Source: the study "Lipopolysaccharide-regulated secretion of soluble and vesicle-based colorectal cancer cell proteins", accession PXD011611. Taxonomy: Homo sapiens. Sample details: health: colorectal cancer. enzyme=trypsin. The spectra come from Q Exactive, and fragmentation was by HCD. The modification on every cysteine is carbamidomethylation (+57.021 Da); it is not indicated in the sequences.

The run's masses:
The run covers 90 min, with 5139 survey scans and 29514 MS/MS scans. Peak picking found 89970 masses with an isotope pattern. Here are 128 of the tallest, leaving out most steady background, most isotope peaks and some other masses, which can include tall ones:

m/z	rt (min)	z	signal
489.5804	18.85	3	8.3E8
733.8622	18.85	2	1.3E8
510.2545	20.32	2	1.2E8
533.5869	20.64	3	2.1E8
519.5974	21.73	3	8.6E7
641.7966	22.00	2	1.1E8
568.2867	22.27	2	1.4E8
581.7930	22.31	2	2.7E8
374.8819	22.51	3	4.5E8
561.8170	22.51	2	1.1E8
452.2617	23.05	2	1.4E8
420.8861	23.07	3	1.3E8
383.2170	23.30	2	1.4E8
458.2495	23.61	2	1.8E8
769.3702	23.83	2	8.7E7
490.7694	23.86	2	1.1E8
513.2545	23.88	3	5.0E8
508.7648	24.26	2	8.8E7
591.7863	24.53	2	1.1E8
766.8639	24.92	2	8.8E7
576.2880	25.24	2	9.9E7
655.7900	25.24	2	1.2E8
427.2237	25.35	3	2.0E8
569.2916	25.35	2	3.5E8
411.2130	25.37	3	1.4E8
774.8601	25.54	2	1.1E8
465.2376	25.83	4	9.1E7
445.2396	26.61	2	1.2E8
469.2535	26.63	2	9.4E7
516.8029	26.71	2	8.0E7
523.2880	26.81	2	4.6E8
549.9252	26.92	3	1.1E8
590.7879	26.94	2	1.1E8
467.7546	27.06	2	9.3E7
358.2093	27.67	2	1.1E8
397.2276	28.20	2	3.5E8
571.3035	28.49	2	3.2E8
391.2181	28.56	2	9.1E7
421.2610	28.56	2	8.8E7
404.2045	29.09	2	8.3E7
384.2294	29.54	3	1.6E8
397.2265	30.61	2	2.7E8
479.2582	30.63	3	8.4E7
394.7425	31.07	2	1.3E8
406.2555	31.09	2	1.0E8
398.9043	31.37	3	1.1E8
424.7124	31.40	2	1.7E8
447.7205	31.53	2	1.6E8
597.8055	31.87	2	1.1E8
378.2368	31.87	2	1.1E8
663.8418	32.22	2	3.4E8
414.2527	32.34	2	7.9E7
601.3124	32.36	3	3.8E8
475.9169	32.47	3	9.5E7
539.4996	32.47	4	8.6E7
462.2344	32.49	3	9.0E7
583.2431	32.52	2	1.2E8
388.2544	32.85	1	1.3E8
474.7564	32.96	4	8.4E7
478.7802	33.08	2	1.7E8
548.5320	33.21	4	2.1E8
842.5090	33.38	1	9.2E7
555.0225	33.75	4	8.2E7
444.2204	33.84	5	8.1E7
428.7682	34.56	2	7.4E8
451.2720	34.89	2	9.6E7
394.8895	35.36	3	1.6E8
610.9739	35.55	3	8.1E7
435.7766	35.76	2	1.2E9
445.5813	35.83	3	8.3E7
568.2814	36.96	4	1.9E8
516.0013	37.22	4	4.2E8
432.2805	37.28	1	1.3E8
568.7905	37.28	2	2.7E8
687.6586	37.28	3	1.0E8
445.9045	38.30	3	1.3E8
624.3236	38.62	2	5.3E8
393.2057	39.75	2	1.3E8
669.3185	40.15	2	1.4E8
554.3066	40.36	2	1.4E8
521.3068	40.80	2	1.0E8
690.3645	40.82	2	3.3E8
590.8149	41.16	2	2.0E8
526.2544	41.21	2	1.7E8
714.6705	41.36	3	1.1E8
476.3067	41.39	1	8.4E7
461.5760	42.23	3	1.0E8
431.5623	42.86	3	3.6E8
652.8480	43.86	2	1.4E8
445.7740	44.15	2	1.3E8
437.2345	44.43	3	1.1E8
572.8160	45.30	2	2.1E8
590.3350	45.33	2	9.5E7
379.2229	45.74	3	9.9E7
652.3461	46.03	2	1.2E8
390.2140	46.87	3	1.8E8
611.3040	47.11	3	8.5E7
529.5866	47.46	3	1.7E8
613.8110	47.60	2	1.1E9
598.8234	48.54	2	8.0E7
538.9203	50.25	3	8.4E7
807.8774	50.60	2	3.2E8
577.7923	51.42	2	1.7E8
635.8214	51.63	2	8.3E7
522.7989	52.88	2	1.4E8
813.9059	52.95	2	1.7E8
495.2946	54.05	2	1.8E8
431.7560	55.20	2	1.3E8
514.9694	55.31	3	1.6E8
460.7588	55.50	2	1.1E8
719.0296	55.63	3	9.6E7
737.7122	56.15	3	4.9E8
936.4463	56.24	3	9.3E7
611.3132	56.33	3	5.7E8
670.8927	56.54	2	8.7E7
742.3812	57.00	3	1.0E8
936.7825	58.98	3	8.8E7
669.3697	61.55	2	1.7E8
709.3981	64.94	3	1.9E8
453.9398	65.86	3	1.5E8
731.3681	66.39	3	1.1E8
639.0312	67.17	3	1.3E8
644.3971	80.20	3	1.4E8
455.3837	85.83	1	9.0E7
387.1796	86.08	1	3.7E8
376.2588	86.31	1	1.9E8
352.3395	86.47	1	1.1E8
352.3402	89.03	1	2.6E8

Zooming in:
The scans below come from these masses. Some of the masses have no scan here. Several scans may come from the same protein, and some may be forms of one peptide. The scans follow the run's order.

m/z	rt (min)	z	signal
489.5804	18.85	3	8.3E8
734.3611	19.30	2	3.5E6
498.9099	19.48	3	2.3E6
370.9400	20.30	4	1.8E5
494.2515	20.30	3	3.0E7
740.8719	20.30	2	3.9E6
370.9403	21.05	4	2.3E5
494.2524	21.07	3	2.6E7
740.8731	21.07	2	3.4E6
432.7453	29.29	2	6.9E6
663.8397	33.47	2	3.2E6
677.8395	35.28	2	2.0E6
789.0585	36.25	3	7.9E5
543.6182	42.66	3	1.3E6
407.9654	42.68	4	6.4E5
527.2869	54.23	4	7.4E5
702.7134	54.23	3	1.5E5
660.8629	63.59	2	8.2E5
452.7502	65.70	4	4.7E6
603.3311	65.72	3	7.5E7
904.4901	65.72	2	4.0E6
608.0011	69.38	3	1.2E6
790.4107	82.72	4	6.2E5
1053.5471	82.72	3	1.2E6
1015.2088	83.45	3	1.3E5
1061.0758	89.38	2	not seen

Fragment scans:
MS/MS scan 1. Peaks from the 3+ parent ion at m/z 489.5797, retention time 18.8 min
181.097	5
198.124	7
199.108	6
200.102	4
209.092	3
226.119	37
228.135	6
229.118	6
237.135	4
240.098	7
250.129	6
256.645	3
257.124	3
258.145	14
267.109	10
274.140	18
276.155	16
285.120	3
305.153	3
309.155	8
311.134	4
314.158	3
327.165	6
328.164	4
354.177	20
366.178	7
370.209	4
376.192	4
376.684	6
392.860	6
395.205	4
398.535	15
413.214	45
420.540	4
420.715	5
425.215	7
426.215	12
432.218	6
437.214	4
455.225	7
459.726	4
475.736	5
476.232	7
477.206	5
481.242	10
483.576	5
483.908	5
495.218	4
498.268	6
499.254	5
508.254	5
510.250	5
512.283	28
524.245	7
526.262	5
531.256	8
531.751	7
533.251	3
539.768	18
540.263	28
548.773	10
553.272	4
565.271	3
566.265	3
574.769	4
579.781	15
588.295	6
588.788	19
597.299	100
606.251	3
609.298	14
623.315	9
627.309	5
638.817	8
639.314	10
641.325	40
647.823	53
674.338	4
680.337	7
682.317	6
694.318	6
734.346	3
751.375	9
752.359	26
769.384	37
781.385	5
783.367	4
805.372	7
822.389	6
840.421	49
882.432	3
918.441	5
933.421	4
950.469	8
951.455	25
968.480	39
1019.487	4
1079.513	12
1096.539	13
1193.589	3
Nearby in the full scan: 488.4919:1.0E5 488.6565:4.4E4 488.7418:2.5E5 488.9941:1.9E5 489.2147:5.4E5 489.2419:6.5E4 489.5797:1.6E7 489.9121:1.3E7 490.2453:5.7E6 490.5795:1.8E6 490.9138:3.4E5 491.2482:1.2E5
Matches:
1) TATPQQAQEVHEK (99%)
From: Triosephosphate isomerase (TPI1, P60174)
Fragment ions: y2 (276.16) | y3 (413.21) | y4 (512.28) | y4²⁺ (256.65) | y5 (641.33) | y6 (769.38) | y7 (840.42) | y7²⁺ (420.72) | y8 (968.48) | y9 (1096.54) | y9²⁺ (548.77) | y10 (1193.59) | y10²⁺ (597.30) | y10³⁺ (398.54) | y11²⁺ (647.82) | y11³⁺ (432.22) | b3 (274.14) | b5 (499.25) | b6 (627.31) | y2-H2O (258.15) | y3-H2O (395.21) | y5-H2O (623.32) | y6-H2O (751.38) | y6-NH3 (752.36) | y6-H2O²⁺ (376.19) | y6-NH3²⁺ (376.68) | y8-H2O (950.47) | y8-NH3 (951.46) | y8-H2O²⁺ (475.74) | y8-NH3²⁺ (476.23) | y9-NH3 (1079.51) | y9-H2O²⁺ (539.77) | y9-NH3²⁺ (540.26) | y10-H2O²⁺ (588.30) | y10-NH3²⁺ (588.79) | y11-H2O²⁺ (638.82) | y11-NH3²⁺ (639.31) | y12-H2O²⁺ (674.34) | b5-H2O (481.24) | b6-H2O (609.30) | b7-H2O (680.34) | parent-H2O³⁺ (483.58) | parent-NH3³⁺ (483.91) | TP-H2O internal (181.10) | PQ-CO internal (198.12) | TP internal (199.11) | QA internal (200.10) | PQ internal (226.12) | EV internal (229.12) | VH internal (237.14) | QQ internal (257.12) | HE internal (267.11) | TPQ-H2O internal (309.16) | TPQ internal (327.17) | QQA internal (328.16) | PQQ internal (354.18) | EVH internal (366.18) | PQQA internal (425.22) | TPQQ internal (455.23) | EVHE internal (495.22) | PQQAQ internal (553.27) | PQQAQE internal (682.32)

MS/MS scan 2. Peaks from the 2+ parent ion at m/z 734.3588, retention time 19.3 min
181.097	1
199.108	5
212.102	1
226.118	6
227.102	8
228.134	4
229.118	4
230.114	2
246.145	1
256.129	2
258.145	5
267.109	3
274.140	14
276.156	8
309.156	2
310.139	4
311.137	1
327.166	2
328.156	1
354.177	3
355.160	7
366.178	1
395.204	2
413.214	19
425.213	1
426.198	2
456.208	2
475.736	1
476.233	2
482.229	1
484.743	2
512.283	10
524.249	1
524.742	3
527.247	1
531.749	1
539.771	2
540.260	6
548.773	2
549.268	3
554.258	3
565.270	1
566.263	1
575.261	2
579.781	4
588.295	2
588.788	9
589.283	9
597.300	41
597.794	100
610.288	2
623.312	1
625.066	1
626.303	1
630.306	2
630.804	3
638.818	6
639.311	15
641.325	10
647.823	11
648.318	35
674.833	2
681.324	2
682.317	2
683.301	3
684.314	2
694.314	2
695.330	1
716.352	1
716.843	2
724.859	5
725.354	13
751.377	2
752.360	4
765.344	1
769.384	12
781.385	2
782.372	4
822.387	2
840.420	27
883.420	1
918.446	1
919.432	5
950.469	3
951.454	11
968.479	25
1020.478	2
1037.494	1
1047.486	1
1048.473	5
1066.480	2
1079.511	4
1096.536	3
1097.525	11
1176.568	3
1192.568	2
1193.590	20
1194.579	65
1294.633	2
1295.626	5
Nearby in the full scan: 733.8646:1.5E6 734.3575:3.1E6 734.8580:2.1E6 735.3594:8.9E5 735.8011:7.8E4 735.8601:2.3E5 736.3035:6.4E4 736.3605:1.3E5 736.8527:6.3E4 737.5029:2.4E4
Compared with scan 1, this peptide measures about 0.99 Da heavier. The peaks in common include that scan's b3, y2, y3, y4, y5, y6, y7 and y8. Moved by the same mass, divided by the ion's charge: scan 1's y9 to 1097.53, y9²⁺ to 549.27, y10 to 1194.58, y10²⁺ to 597.79, y11²⁺ to 648.32.
Matches:
1) TATPQ[Deamidated]QAQEVHEK (98%)
From: Triosephosphate isomerase (TPI1, P60174)
Fragment ions: y2 (276.16) | y3 (413.21) | y4 (512.28) | y5 (641.33) | y6 (769.38) | y7 (840.42) | y8 (968.48) | y8²⁺ (484.74) | y9 (1097.53) | y9²⁺ (549.27) | y10 (1194.58) | y10²⁺ (597.79) | y11 (1295.63) | y11²⁺ (648.32) | b3 (274.14) | b11 (1192.57) | y2-H2O (258.15) | y3-H2O (395.20) | y5-H2O (623.31) | y6-H2O (751.38) | y6-NH3 (752.36) | y8-H2O (950.47) | y8-NH3 (951.45) | y8-H2O²⁺ (475.74) | y8-NH3²⁺ (476.23) | y9-H2O (1079.51) | y9-H2O²⁺ (540.26) | y10-H2O (1176.57) | y10-H2O²⁺ (588.79) | y10-NH3²⁺ (589.28) | y11-H2O²⁺ (639.31) | y12-H2O²⁺ (674.83) | b3-H2O (256.13) | b5-H2O (482.23) | b6-H2O (610.29) | b7-H2O (681.32) | b10-H2O (1037.49) | a3 (246.15) | parent-H2O²⁺ (725.35) | TP-H2O internal (181.10) | TP internal (199.11) | PQ[Deamidated] internal (227.10) | EV internal (229.12) | HE internal (267.11) | PQ[Deamidated]Q internal (355.16) | EVH internal (366.18) | PQ[Deamidated]QA internal (426.20) | TPQ[Deamidated]Q internal (456.21) | PQ[Deamidated]QAQ internal (554.26) | PQ[Deamidated]QAQE internal (683.30)

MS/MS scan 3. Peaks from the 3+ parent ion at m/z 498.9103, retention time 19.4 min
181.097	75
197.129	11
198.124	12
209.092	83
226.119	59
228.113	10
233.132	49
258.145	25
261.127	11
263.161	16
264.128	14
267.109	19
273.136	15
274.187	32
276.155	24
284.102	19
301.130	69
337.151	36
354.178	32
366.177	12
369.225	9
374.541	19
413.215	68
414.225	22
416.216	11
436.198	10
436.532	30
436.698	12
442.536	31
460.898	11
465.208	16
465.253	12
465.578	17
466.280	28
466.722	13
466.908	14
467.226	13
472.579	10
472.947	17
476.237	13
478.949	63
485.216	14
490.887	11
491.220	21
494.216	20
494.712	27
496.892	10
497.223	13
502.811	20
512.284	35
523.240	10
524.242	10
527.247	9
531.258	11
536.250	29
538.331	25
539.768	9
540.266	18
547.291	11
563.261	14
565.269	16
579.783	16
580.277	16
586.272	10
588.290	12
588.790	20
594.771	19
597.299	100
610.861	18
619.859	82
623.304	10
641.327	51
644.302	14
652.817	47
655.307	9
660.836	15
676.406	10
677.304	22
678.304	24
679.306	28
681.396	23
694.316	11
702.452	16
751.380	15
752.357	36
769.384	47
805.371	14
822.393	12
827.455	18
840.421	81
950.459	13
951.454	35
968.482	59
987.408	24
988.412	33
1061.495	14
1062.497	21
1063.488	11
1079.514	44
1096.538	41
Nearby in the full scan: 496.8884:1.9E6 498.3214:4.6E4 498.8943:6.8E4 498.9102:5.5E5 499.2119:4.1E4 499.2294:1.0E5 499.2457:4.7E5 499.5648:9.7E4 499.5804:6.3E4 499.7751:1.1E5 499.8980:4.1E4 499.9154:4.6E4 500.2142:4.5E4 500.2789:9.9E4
Matches:
1) [Formyl]-TATPQQAQEVHEK (40%)
2) TAT[Formyl]PQQAQEVHEK (25%)
3) T[Formyl]ATPQQAQEVHEK (25%)
From: Triosephosphate isomerase (TPI1, P60174)
Fragment ions (first sequence): y2 (276.16) | y3 (413.22) | y4 (512.28) | y5 (641.33) | y6 (769.38) | y7 (840.42) | y8 (968.48) | y9 (1096.54) | y10²⁺ (597.30) | b5 (527.25) | b6 (655.31) | y2-H2O (258.15) | y6-H2O (751.38) | y6-NH3 (752.36) | y8-NH3 (951.45) | y9-NH3 (1079.51) | y9-H2O²⁺ (539.77) | y9-NH3²⁺ (540.27) | y10-H2O²⁺ (588.29) | y10-NH3²⁺ (588.79) | PQQ internal (354.18) | EVH internal (366.18)

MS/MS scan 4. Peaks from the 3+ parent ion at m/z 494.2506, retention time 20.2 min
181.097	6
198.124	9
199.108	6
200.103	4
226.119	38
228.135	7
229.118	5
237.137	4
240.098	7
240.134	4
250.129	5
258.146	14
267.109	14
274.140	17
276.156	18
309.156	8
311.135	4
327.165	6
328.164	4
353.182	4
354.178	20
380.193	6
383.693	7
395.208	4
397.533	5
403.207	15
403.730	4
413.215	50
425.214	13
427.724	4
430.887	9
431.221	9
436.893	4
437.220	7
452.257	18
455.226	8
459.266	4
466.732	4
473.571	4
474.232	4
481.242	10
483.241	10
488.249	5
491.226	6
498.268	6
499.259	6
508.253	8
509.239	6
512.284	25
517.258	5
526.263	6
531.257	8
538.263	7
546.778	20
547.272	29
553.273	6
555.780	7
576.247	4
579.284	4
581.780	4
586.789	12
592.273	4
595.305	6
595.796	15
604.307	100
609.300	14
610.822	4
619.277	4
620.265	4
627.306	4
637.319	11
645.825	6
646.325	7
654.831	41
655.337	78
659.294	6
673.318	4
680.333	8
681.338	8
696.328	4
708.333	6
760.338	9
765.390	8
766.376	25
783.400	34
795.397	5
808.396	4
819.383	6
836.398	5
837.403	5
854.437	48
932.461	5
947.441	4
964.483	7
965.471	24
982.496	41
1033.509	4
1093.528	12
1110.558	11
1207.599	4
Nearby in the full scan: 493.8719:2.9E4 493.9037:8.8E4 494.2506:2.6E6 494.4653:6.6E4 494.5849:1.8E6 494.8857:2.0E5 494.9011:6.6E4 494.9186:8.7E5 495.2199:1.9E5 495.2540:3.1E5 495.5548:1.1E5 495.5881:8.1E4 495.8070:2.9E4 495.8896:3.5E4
Against scan 1, this peptide measures about 14.01 Da heavier. Recurring here: scan 1's b3, b6, y2, y3 and y4. Moved by the same mass, divided by the ion's charge: that scan's y5 to 655.34, y6 to 783.40, y7 to 854.44, y7²⁺ to 427.72, y8 to 982.50.
Matches:
1) TATPQQAQE[Methyl]VHEK (90%)
From: Triosephosphate isomerase (TPI1, P60174)
Fragment ions: y2 (276.16) | y3 (413.22) | y4 (512.28) | y5 (655.34) | y6 (783.40) | y7 (854.44) | y7²⁺ (427.72) | y8 (982.50) | y9 (1110.56) | y9²⁺ (555.78) | y10 (1207.60) | y10²⁺ (604.31) | y10³⁺ (403.21) | y11²⁺ (654.83) | y11³⁺ (436.89) | b3 (274.14) | b6 (627.31) | y2-H2O (258.15) | y3-H2O (395.21) | y6-H2O (765.39) | y6-NH3 (766.38) | y6-NH3²⁺ (383.69) | y7-NH3 (837.40) | y8-H2O (964.48) | y8-NH3 (965.47) | y8-NH3²⁺ (483.24) | y9-NH3 (1093.53) | y9-H2O²⁺ (546.78) | y9-NH3²⁺ (547.27) | y10-H2O²⁺ (595.31) | y10-NH3²⁺ (595.80) | y11-H2O²⁺ (645.83) | y11-NH3²⁺ (646.33) | y12-H2O²⁺ (681.34) | b4-H2O (353.18) | b5-H2O (481.24) | b6-H2O (609.30) | b7-H2O (680.33) | b8-H2O (808.40) | parent-H2O³⁺ (488.25) | TP-H2O internal (181.10) | PQ-CO internal (198.12) | TP internal (199.11) | QA internal (200.10) | PQ internal (226.12) | VH internal (237.14) | HE internal (267.11) | TPQ-H2O internal (309.16) | TPQ internal (327.17) | QQA internal (328.16) | PQQ internal (354.18) | E[Methyl]VH internal (380.19) | PQQA internal (425.21) | TPQQ internal (455.23) | QE[Methyl]VH internal (508.25) | E[Methyl]VHE internal (509.24) | PQQAQ internal (553.27) | PQQAQE[Methyl] internal (696.33)

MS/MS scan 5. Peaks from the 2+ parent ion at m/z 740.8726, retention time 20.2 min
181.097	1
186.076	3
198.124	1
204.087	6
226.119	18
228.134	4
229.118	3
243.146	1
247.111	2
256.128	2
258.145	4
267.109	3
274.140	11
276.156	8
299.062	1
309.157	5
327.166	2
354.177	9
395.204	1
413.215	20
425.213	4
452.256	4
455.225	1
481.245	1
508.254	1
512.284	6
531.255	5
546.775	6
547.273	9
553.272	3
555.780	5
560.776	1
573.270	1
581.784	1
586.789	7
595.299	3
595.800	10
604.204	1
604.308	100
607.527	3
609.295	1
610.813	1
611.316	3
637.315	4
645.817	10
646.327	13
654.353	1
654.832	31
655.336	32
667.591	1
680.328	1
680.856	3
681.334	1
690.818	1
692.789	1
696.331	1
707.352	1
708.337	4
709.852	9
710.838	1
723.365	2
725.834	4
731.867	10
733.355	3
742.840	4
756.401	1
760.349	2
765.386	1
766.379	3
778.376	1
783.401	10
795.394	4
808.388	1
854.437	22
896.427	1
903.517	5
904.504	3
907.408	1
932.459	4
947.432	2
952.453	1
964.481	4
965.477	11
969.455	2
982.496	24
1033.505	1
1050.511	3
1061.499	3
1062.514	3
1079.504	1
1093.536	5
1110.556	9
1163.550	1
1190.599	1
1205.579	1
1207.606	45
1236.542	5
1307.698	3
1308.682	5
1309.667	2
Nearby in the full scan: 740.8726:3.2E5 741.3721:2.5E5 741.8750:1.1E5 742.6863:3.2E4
Same neutral mass as scan 4, at another charge and at about the same time. Shared peaks include scan 4's y6, y7, y8, y9, y9²⁺, y10, y10²⁺ and y11²⁺.
Matches:
1) TATPQQAQE[Methyl]VHEK (90%)
From: Triosephosphate isomerase (TPI1, P60174)
Fragment ions: y2 (276.16) | y3 (413.22) | y4 (512.28) | y5 (655.34) | y6 (783.40) | y7 (854.44) | y8 (982.50) | y9 (1110.56) | y9²⁺ (555.78) | y10 (1207.61) | y10²⁺ (604.31) | y11²⁺ (654.83) | b3 (274.14) | y2-H2O (258.15) | y3-H2O (395.20) | y6-H2O (765.39) | y6-NH3 (766.38) | y8-H2O (964.48) | y8-NH3 (965.48) | y9-NH3 (1093.54) | y9-H2O²⁺ (546.78) | y9-NH3²⁺ (547.27) | y10-H2O²⁺ (595.30) | y10-NH3²⁺ (595.80) | b3-H2O (256.13) | b5-H2O (481.25) | b6-H2O (609.30) | parent-H2O²⁺ (731.87) | PQ-CO internal (198.12) | PQ internal (226.12) | HE internal (267.11) | TPQ-H2O internal (309.16) | TPQ internal (327.17) | PQQ internal (354.18) | PQQA internal (425.21) | TPQQ internal (455.23) | QE[Methyl]VH internal (508.25) | PQQAQ internal (553.27) | PQQAQE[Methyl] internal (696.33)

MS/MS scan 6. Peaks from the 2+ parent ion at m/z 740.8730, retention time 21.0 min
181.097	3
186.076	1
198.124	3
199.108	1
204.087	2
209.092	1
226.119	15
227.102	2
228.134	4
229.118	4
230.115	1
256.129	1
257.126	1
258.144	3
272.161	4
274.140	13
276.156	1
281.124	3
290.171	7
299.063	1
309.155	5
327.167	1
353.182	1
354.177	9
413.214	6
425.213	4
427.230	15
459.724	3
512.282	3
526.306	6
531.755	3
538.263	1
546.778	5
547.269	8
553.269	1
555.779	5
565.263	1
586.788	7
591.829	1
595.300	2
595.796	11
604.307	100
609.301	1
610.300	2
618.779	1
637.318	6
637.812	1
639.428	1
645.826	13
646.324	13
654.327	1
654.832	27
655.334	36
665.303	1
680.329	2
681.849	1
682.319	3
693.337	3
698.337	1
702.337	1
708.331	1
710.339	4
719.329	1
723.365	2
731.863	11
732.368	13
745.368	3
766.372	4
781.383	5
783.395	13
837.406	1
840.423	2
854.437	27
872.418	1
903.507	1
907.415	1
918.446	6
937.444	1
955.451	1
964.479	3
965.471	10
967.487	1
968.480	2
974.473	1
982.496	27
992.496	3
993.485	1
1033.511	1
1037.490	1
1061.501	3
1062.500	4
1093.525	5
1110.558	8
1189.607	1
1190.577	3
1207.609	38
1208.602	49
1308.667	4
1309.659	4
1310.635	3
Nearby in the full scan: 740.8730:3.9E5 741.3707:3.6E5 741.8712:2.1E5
The same precursor as scan 5. A modification may sit on another residue here, which would move the fragments between the two sites. Recurring here: that scan's y6, y7, y8, y9, y9²⁺, y10, y10²⁺ and y11²⁺.
Matches:
1) TATPQQAQEVHE[Methyl]K (85%)
From: Triosephosphate isomerase (TPI1, P60174)
Fragment ions: y2 (290.17) | y3 (427.23) | y4 (526.31) | y5 (655.33) | y6 (783.40) | y7 (854.44) | y8 (982.50) | y9 (1110.56) | y9²⁺ (555.78) | y10 (1207.61) | y10²⁺ (604.31) | y11 (1308.67) | y11²⁺ (654.83) | b3 (274.14) | b9 (955.45) | y2-H2O (272.16) | y6-NH3 (766.37) | y7-NH3 (837.41) | y8-H2O (964.48) | y8-NH3 (965.47) | y9-NH3 (1093.53) | y9-H2O²⁺ (546.78) | y9-NH3²⁺ (547.27) | y10-H2O (1189.61) | y10-NH3 (1190.58) | y10-H2O²⁺ (595.30) | y10-NH3²⁺ (595.80) | y11-H2O²⁺ (645.83) | y11-NH3²⁺ (646.32) | b3-H2O (256.13) | b4-H2O (353.18) | b6-H2O (609.30) | b7-H2O (680.33) | b9-H2O (937.44) | b10-NH3 (1037.49) | parent-H2O²⁺ (731.86) | parent-NH3²⁺ (732.37) | TP-H2O internal (181.10) | PQ-CO internal (198.12) | TP internal (199.11) | PQ internal (226.12) | EV internal (229.12) | QQ internal (257.13) | HE[Methyl] internal (281.12) | TPQ-H2O internal (309.16) | TPQ internal (327.17) | PQQ internal (354.18) | PQQA internal (425.21) | PQQAQ internal (553.27) | PQQAQE internal (682.32) | y10+i (1208.60)

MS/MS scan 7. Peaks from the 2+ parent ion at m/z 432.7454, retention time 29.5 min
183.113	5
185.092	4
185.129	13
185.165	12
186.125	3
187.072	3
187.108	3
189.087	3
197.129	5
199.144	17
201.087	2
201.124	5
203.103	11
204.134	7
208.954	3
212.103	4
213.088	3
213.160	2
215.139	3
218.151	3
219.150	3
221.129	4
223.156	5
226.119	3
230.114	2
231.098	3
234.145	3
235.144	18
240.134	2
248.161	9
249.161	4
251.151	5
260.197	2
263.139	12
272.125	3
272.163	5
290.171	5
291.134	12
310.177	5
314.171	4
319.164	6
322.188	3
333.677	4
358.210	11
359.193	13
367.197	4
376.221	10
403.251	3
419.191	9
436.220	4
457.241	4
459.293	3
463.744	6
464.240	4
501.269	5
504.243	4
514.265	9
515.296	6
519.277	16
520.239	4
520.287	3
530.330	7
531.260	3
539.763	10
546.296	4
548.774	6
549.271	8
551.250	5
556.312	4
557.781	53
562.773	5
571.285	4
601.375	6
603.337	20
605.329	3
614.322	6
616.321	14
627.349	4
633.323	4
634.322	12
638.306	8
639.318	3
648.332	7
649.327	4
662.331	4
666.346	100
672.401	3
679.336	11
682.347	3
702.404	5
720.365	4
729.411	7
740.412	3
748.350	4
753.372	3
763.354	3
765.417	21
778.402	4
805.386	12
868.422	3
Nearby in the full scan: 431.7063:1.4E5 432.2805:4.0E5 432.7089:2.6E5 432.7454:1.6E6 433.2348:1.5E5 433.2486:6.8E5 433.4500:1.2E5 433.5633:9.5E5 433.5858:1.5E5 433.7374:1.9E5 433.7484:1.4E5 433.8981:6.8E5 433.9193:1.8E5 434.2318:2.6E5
Matches:
1) VVFE[Methyl]QTK (90%)
From: Triosephosphate isomerase (TPI1, P60174)
Fragment ions: y2 (248.16) | y3 (376.22) | y4 (519.28) | y5 (666.35) | y5²⁺ (333.68) | y6 (765.42) | b2 (199.14) | y3-H2O (358.21) | y3-NH3 (359.19) | y4-H2O (501.27) | y5-H2O (648.33) | FE[Methyl]Q internal (419.19) | FE[Methyl]QT internal (520.24)

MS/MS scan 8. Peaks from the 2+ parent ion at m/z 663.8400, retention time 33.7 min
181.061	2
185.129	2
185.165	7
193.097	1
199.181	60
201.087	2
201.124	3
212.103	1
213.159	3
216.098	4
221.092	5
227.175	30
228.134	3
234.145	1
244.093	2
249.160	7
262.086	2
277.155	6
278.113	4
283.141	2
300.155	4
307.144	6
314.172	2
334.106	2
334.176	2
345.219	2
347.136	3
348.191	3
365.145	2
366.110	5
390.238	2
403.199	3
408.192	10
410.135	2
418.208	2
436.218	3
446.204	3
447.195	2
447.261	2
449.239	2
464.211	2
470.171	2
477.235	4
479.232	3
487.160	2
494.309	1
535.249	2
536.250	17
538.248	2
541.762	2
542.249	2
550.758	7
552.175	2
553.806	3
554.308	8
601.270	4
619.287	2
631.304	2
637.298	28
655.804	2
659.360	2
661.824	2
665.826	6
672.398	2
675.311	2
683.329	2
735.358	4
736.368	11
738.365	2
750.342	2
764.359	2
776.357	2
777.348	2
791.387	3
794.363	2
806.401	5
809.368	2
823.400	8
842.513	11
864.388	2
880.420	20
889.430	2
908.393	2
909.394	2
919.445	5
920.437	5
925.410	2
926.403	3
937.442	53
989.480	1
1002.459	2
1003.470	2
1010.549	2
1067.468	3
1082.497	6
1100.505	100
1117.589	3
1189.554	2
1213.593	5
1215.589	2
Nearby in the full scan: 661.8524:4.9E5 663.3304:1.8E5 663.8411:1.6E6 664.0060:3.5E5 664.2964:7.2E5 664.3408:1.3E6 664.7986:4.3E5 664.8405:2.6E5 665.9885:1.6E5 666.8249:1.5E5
Matches:
1) IIYGGSVTGATCK (99%)
From: Triosephosphate isomerase (TPI1, P60174)
Fragment ions: y2 (307.14) | y3 (408.19) | y4 (479.23) | y5 (536.25) | y6 (637.30) | y7 (736.37) | y8 (823.40) | y9 (880.42) | y10 (937.44) | y11 (1100.51) | y11²⁺ (550.76) | y12 (1213.59) | b2 (227.18) | b3 (390.24) | b4 (447.26) | y6-H2O (619.29) | y8-H2O²⁺ (403.20) | y11-H2O (1082.50) | a2 (199.18) | YG-CO internal (193.10) | VT internal (201.12) | YG internal (221.09) | IY-CO internal (249.16) | TC internal (262.09) | IY internal (277.16) | YGG internal (278.11) | IYG internal (334.18) | YGGS internal (365.15)

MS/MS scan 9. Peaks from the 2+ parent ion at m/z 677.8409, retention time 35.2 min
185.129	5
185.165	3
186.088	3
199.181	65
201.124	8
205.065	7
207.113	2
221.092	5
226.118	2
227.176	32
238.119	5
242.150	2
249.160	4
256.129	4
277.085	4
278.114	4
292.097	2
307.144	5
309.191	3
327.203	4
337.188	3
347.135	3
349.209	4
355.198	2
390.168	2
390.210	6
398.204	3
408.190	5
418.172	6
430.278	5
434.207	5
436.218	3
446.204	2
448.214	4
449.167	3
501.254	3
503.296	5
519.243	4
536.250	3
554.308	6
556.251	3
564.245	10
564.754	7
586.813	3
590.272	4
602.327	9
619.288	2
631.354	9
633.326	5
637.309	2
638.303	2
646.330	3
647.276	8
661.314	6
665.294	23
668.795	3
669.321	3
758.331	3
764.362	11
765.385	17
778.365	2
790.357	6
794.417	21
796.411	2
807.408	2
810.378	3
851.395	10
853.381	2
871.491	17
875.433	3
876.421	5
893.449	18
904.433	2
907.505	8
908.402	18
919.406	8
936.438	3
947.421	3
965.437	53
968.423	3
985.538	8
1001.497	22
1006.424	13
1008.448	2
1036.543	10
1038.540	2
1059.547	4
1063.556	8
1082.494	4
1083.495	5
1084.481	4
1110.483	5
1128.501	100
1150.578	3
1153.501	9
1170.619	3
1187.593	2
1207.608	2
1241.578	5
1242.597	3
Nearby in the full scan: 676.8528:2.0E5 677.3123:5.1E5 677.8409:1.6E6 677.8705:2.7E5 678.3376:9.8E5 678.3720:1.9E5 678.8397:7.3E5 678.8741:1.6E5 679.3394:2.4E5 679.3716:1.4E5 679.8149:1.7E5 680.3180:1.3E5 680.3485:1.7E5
Compared with scan 8, the neutral mass is about 28.00 Da heavier. Shared peaks include that scan's b2, y2, y3 and y5. Moved by the same mass: scan 8's y6 to 665.29, y7 to 764.36, y8 to 851.40, y10 to 965.44, y11 to 1128.50.
Matches:
1) IIYGGSVT[Formyl]GATCK (65%)
2) IIYGGSVTGAT[Formyl]CK (15%)
From: Triosephosphate isomerase (TPI1, P60174), if the peptide is right
Fragment ions (first sequence): y2 (307.14) | y3 (408.19) | y5 (536.25) | y6 (665.29) | y7 (764.36) | y8 (851.40) | y10 (965.44) | y11 (1128.50) | y11²⁺ (564.75) | y12 (1241.58) | b2 (227.18) | y6-H2O (647.28) | y10-H2O (947.42) | y11-H2O (1110.48) | a2 (199.18) | parent-NH3²⁺ (669.32) | YG internal (221.09) | YGG internal (278.11)

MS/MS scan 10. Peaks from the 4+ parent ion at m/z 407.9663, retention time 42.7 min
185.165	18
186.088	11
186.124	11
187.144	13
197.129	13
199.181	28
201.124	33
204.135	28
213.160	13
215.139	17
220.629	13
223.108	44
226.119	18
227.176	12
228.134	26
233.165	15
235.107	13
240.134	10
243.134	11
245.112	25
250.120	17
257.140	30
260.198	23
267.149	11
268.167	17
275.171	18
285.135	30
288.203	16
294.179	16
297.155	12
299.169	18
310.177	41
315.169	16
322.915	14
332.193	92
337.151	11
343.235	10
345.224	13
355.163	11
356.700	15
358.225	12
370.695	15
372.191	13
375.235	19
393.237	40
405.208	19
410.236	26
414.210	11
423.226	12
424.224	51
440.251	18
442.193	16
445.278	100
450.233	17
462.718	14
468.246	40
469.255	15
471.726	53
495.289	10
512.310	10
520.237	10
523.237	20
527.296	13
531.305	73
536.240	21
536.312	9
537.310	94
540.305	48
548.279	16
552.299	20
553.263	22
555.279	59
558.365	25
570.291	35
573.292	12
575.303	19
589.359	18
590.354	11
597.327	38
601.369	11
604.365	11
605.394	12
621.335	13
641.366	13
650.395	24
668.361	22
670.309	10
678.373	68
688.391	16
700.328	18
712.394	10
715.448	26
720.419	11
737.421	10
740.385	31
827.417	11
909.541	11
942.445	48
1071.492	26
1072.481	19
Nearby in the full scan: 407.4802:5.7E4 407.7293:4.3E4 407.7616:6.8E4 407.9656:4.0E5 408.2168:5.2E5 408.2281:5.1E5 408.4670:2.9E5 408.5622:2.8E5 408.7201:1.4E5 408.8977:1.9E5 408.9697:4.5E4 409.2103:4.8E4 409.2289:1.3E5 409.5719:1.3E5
Matches:
1) RHVFGE[Methyl]SDELIGQK (90%)
From: Triosephosphate isomerase (TPI1, P60174)
Fragment ions: y2 (275.17) | y3 (332.19) | y4 (445.28) | y5 (558.37) | b3 (393.24) | b4 (540.31) | b5 (597.33) | b5²⁺ (299.17) | b6 (740.39) | b6²⁺ (370.70) | b7 (827.42) | b7²⁺ (414.21) | b8 (942.45) | b8²⁺ (471.73) | b9 (1071.49) | y3-NH3 (315.17) | b7-H2O²⁺ (405.21) | b8-H2O²⁺ (462.72) | a4 (512.31) | a6 (712.39)

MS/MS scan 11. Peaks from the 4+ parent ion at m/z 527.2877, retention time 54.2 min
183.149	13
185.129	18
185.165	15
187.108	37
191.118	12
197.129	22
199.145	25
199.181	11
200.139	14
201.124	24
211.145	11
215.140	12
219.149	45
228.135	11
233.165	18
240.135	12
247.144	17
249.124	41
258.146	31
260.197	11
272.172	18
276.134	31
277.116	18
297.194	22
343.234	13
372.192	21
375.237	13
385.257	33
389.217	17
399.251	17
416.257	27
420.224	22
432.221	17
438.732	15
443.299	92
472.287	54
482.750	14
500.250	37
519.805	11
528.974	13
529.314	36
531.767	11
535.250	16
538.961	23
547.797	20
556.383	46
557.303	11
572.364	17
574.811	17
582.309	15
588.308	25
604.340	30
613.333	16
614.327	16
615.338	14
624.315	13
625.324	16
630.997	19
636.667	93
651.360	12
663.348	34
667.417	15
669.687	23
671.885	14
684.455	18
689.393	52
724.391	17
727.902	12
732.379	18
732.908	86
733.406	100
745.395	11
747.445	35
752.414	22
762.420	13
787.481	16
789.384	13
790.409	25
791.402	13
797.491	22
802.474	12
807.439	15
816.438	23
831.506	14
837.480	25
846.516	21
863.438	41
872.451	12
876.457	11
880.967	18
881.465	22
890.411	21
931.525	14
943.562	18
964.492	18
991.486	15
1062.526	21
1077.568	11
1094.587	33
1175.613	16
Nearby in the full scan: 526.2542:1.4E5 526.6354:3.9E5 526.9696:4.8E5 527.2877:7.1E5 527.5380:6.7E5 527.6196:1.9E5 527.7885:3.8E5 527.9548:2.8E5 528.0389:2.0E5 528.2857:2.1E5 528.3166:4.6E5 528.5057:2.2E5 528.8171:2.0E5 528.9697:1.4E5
Matches:
1) VVFEQTKVIADNVKDWSK (99%)
From: Triosephosphate isomerase (TPI1, P60174)
Fragment ions: y3 (420.22) | y4 (535.25) | y5 (663.35) | y6 (762.42) | y7 (876.46) | y7²⁺ (438.73) | y8 (991.49) | y9 (1062.53) | y9²⁺ (531.77) | y10 (1175.61) | y10²⁺ (588.31) | y13²⁺ (752.41) | y14²⁺ (816.44) | y15²⁺ (880.97) | y16³⁺ (636.67) | y17³⁺ (669.69) | b2 (199.15) | b8 (931.53) | y6-NH3 (745.40) | y14-H2O²⁺ (807.44) | y15-NH3²⁺ (872.45) | y15²⁺+i (881.47)

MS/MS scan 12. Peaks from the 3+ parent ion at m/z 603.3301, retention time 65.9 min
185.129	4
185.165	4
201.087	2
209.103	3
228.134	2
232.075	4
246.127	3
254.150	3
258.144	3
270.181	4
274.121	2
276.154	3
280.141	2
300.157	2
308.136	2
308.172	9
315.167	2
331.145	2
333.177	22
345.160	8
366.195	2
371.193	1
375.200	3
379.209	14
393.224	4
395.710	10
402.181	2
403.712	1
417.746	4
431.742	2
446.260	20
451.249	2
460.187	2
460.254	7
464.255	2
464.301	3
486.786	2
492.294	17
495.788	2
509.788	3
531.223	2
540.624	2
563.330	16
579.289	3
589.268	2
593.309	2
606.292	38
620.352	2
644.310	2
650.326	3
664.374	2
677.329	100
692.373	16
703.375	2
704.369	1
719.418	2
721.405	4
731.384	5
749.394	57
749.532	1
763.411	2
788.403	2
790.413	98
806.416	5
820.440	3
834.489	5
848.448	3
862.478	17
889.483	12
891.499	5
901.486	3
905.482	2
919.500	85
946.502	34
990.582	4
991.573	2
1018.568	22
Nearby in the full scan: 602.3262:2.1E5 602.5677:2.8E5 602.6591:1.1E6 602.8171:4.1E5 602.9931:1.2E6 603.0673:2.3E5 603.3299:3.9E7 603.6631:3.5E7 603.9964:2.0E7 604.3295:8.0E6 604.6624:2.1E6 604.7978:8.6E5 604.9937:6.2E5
Matches:
1) VAHALAEGLGVIACIGEK (99%)
From: Triosephosphate isomerase (TPI1, P60174)
Fragment ions: y2 (276.15) | y3 (333.18) | y4 (446.26) | y5 (606.29) | y6 (677.33) | y7 (790.41) | y7²⁺ (395.71) | y8 (889.48) | y9 (946.50) | b3 (308.17) | b4 (379.21) | b5 (492.29) | b6 (563.33) | b7 (692.37) | b8 (749.39) | b8²⁺ (375.20) | b9 (862.48) | b9²⁺ (431.74) | b10 (919.50) | b10²⁺ (460.25) | b11 (1018.57) | b11²⁺ (509.79) | y2-H2O (258.14) | y3-H2O (315.17) | y5-NH3 (589.27) | b8-H2O (731.38) | b8-H2O²⁺ (366.20) | b10-H2O (901.49) | b10-H2O²⁺ (451.25) | a5 (464.30) | a7 (664.37) | a9 (834.49) | a10 (891.50) | AL internal (185.13) | AE internal (201.09) | AH internal (209.10) | GLG internal (228.13) | AC internal (232.08) | CI-CO internal (246.13) | LGV internal (270.18) | CI internal (274.12) | AHA internal (280.14) | EGL internal (300.16) | CIG internal (331.15) | IAC internal (345.16) | LAEG internal (371.19) | AHAL internal (393.22) | ACIG internal (402.18) | CIGE internal (460.19)

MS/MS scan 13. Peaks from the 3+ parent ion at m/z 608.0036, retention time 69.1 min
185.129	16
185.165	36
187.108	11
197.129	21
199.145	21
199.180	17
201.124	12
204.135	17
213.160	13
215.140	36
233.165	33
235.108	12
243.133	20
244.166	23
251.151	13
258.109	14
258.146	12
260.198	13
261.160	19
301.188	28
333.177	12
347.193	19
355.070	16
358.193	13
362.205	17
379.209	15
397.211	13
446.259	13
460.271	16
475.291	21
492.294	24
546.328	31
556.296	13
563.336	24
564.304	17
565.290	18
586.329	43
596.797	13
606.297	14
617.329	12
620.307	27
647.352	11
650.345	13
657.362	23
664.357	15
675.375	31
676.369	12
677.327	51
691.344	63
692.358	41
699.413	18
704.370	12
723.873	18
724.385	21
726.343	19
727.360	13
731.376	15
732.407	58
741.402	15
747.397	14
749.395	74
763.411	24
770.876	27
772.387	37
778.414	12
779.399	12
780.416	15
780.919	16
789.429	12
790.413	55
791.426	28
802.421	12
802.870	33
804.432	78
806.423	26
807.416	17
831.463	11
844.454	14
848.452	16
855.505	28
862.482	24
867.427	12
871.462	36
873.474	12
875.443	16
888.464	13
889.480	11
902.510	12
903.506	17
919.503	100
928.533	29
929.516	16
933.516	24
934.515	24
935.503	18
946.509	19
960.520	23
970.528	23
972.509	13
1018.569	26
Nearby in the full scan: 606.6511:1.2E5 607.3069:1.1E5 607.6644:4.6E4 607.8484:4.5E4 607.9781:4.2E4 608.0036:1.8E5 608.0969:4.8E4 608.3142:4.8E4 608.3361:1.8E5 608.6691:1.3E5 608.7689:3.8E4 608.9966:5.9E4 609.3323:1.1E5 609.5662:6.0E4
Against scan 12, the neutral mass is about 14.02 Da heavier. Shared peaks include that scan's b4, b5, b6, b8, b9, b10 and b11. Shifted by that mass: that scan's y3 to 347.19, y4 to 460.27, y5 to 620.31, y6 to 691.34, y7 to 804.43.
Matches:
1) VAHALAEGLGVIACIGE[Methyl]K (60%)
From: Triosephosphate isomerase (TPI1, P60174), if the peptide is right
Fragment ions: y3 (347.19) | y4 (460.27) | y5 (620.31) | y6 (691.34) | y7 (804.43) | y8 (903.51) | y9 (960.52) | b4 (379.21) | b5 (492.29) | b6 (563.34) | b8 (749.40) | b9 (862.48) | b10 (919.50) | b11 (1018.57) | b8-H2O (731.38) | AEG internal (258.11)

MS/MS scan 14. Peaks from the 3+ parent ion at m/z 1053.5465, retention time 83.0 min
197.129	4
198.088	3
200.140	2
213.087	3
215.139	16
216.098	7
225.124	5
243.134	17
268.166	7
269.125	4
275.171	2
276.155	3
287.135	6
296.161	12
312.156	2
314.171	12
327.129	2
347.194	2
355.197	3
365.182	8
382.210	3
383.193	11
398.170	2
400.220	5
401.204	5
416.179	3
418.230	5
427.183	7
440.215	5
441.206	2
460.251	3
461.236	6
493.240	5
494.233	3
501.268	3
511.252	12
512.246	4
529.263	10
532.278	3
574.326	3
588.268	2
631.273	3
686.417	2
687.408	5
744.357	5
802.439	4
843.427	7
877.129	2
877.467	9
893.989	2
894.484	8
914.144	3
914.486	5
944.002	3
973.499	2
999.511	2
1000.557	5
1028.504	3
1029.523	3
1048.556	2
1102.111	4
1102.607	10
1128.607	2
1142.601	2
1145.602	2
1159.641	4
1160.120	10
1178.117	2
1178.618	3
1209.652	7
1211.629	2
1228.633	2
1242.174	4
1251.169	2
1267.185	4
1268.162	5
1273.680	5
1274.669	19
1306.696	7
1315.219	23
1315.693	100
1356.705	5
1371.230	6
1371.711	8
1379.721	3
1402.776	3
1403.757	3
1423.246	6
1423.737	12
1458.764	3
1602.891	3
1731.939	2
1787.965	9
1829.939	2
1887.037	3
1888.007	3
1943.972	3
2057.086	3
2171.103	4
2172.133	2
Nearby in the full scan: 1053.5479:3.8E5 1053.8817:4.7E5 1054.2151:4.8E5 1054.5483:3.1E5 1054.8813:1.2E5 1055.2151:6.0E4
Matches:
1) ELASQPDVDGFLVGGASLKPEFVDIINAKQ[Deamidated] (95%)
From: Triosephosphate isomerase (TPI1, P60174)
Fragment ions: y2 (276.16) | y3 (347.19) | y4 (461.24) | y5 (574.33) | y6 (687.41) | y7 (802.44) | y9 (1048.56) | y11 (1274.67) | y12 (1402.78) | y14 (1602.89) | y17 (1787.97) | y17²⁺ (894.48) | y18 (1887.04) | y18²⁺ (944.00) | y19²⁺ (1000.56) | y21²⁺ (1102.61) | y22²⁺ (1160.12) | y23²⁺ (1209.65) | y24²⁺ (1267.19) | y25²⁺ (1315.69) | y26²⁺ (1379.72) | y27²⁺ (1423.25) | y28²⁺ (1458.76) | b2 (243.13) | b3 (314.17) | b4 (401.20) | b5 (529.26) | y25-H2O²⁺ (1306.70) | y26-NH3²⁺ (1371.23) | b2-H2O (225.12) | b3-H2O (296.16) | b4-H2O (383.19) | b5-H2O (511.25) | a2 (215.14) | a5 (501.27) | SQ-H2O internal (198.09) | AK internal (200.14) | PD internal (213.09) | SQ internal (216.10) | ASQ-H2O internal (269.13) | ASQ internal (287.14) | PDV internal (312.16) | KPE internal (355.20) | LASQ internal (400.22) | PDVD internal (427.18) | QPDV internal (440.22) | PEFVD internal (588.27) | PDVDGF internal (631.27) | y27²⁺+i (1423.74)

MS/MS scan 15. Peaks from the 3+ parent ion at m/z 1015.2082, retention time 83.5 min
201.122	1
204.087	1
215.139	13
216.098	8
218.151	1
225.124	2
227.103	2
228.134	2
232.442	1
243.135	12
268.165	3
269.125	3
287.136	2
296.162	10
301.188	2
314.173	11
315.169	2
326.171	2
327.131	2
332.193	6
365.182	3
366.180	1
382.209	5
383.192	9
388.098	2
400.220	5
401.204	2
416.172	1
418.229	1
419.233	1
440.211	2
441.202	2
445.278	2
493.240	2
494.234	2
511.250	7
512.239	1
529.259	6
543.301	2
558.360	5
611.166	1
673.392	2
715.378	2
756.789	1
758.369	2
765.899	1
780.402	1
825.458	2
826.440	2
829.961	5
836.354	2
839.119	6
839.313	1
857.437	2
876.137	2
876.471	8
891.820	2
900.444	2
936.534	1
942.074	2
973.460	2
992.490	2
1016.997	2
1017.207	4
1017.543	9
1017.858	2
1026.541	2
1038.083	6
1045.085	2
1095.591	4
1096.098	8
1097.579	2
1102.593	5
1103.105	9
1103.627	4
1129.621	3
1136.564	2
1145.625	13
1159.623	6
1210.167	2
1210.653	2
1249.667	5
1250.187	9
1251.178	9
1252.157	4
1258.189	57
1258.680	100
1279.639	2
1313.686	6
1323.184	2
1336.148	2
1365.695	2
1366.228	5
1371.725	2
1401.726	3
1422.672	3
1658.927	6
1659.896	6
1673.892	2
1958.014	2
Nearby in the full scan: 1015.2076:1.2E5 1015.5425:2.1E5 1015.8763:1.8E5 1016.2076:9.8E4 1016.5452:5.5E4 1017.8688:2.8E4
Matches: no reliable match

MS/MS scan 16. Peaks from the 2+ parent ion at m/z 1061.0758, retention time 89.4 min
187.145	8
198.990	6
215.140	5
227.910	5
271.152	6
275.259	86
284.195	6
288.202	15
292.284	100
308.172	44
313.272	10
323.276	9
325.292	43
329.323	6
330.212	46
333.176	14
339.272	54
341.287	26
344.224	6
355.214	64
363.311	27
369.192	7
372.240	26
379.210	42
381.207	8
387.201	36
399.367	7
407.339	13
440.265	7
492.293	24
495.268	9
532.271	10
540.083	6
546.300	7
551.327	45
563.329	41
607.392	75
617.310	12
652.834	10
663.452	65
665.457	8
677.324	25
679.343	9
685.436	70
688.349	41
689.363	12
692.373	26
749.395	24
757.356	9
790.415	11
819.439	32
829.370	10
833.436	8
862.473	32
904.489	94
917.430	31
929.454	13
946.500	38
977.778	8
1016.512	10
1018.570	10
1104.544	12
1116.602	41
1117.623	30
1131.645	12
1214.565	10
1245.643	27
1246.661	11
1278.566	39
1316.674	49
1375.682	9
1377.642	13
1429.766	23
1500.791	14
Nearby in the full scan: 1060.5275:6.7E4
Compared with scan 12, the neutral mass is about 313.17 Da heavier. Recurring here: that scan's y3, y6, y7 and y9. Shifted by that mass: scan 12's b4 to 692.37 (b7 here).
Matches:
1) GQKVAHALAEGLGVIACIGEK (98%)
From: Triosephosphate isomerase (TPI1, P60174)
Fragment ions: y3 (333.18) | y6 (677.32) | y7 (790.42) | y9 (946.50) | y11 (1116.60) | y12 (1245.64) | y13 (1316.67) | y14 (1429.77) | y15 (1500.79) | y16²⁺ (819.44) | y18²⁺ (904.49) | b7 (692.37) | VIA internal (284.20) | VAH internal (308.17) | VAHA internal (379.21)

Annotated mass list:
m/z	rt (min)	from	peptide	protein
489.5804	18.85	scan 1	TATPQQAQEVHEK	TPI1
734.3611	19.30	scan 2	TATPQ[Deamidated]QAQEVHEK	TPI1
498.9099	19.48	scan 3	[Formyl]-TATPQQAQEVHEK (site uncertain)	TPI1
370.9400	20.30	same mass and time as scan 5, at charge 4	TATPQQAQE[Methyl]VHEK	TPI1
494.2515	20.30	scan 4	TATPQQAQE[Methyl]VHEK	TPI1
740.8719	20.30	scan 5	TATPQQAQE[Methyl]VHEK	TPI1
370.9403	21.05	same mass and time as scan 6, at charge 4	TATPQQAQEVHE[Methyl]K	TPI1
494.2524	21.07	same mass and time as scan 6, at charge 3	TATPQQAQEVHE[Methyl]K	TPI1
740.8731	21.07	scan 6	TATPQQAQEVHE[Methyl]K	TPI1
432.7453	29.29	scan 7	VVFE[Methyl]QTK	TPI1
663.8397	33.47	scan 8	IIYGGSVTGATCK	TPI1
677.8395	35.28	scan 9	IIYGGSVT[Formyl]GATCK (uncertain)	TPI1, if the peptide is right
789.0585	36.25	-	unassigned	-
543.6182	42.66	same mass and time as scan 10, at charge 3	RHVFGE[Methyl]SDELIGQK	TPI1
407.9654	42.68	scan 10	RHVFGE[Methyl]SDELIGQK	TPI1
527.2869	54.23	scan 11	VVFEQTKVIADNVKDWSK	TPI1
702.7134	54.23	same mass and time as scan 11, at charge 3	VVFEQTKVIADNVKDWSK	TPI1
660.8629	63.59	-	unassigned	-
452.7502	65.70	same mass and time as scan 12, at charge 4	VAHALAEGLGVIACIGEK	TPI1
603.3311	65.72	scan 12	VAHALAEGLGVIACIGEK	TPI1
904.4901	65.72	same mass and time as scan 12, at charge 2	VAHALAEGLGVIACIGEK	TPI1
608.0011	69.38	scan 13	VAHALAEGLGVIACIGE[Methyl]K (uncertain)	TPI1, if the peptide is right
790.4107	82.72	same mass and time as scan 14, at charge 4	ELASQPDVDGFLVGGASLKPEFVDIINAKQ[Deamidated]	TPI1
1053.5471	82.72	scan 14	ELASQPDVDGFLVGGASLKPEFVDIINAKQ[Deamidated]	TPI1
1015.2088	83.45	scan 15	unassigned	-
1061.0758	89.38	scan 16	GQKVAHALAEGLGVIACIGEK	TPI1

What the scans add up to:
- Scans 1, 2, 3, 4, 5, 6, 7, 8, 10, 11, 12, 14 and 16: 8 peptides of Triosephosphate isomerase (TPI1, P60174). These scans cover residues 100-131, 143-160, 176-188 and 207-249 of its 249 residues. Scans 9 and 13 may belong here too.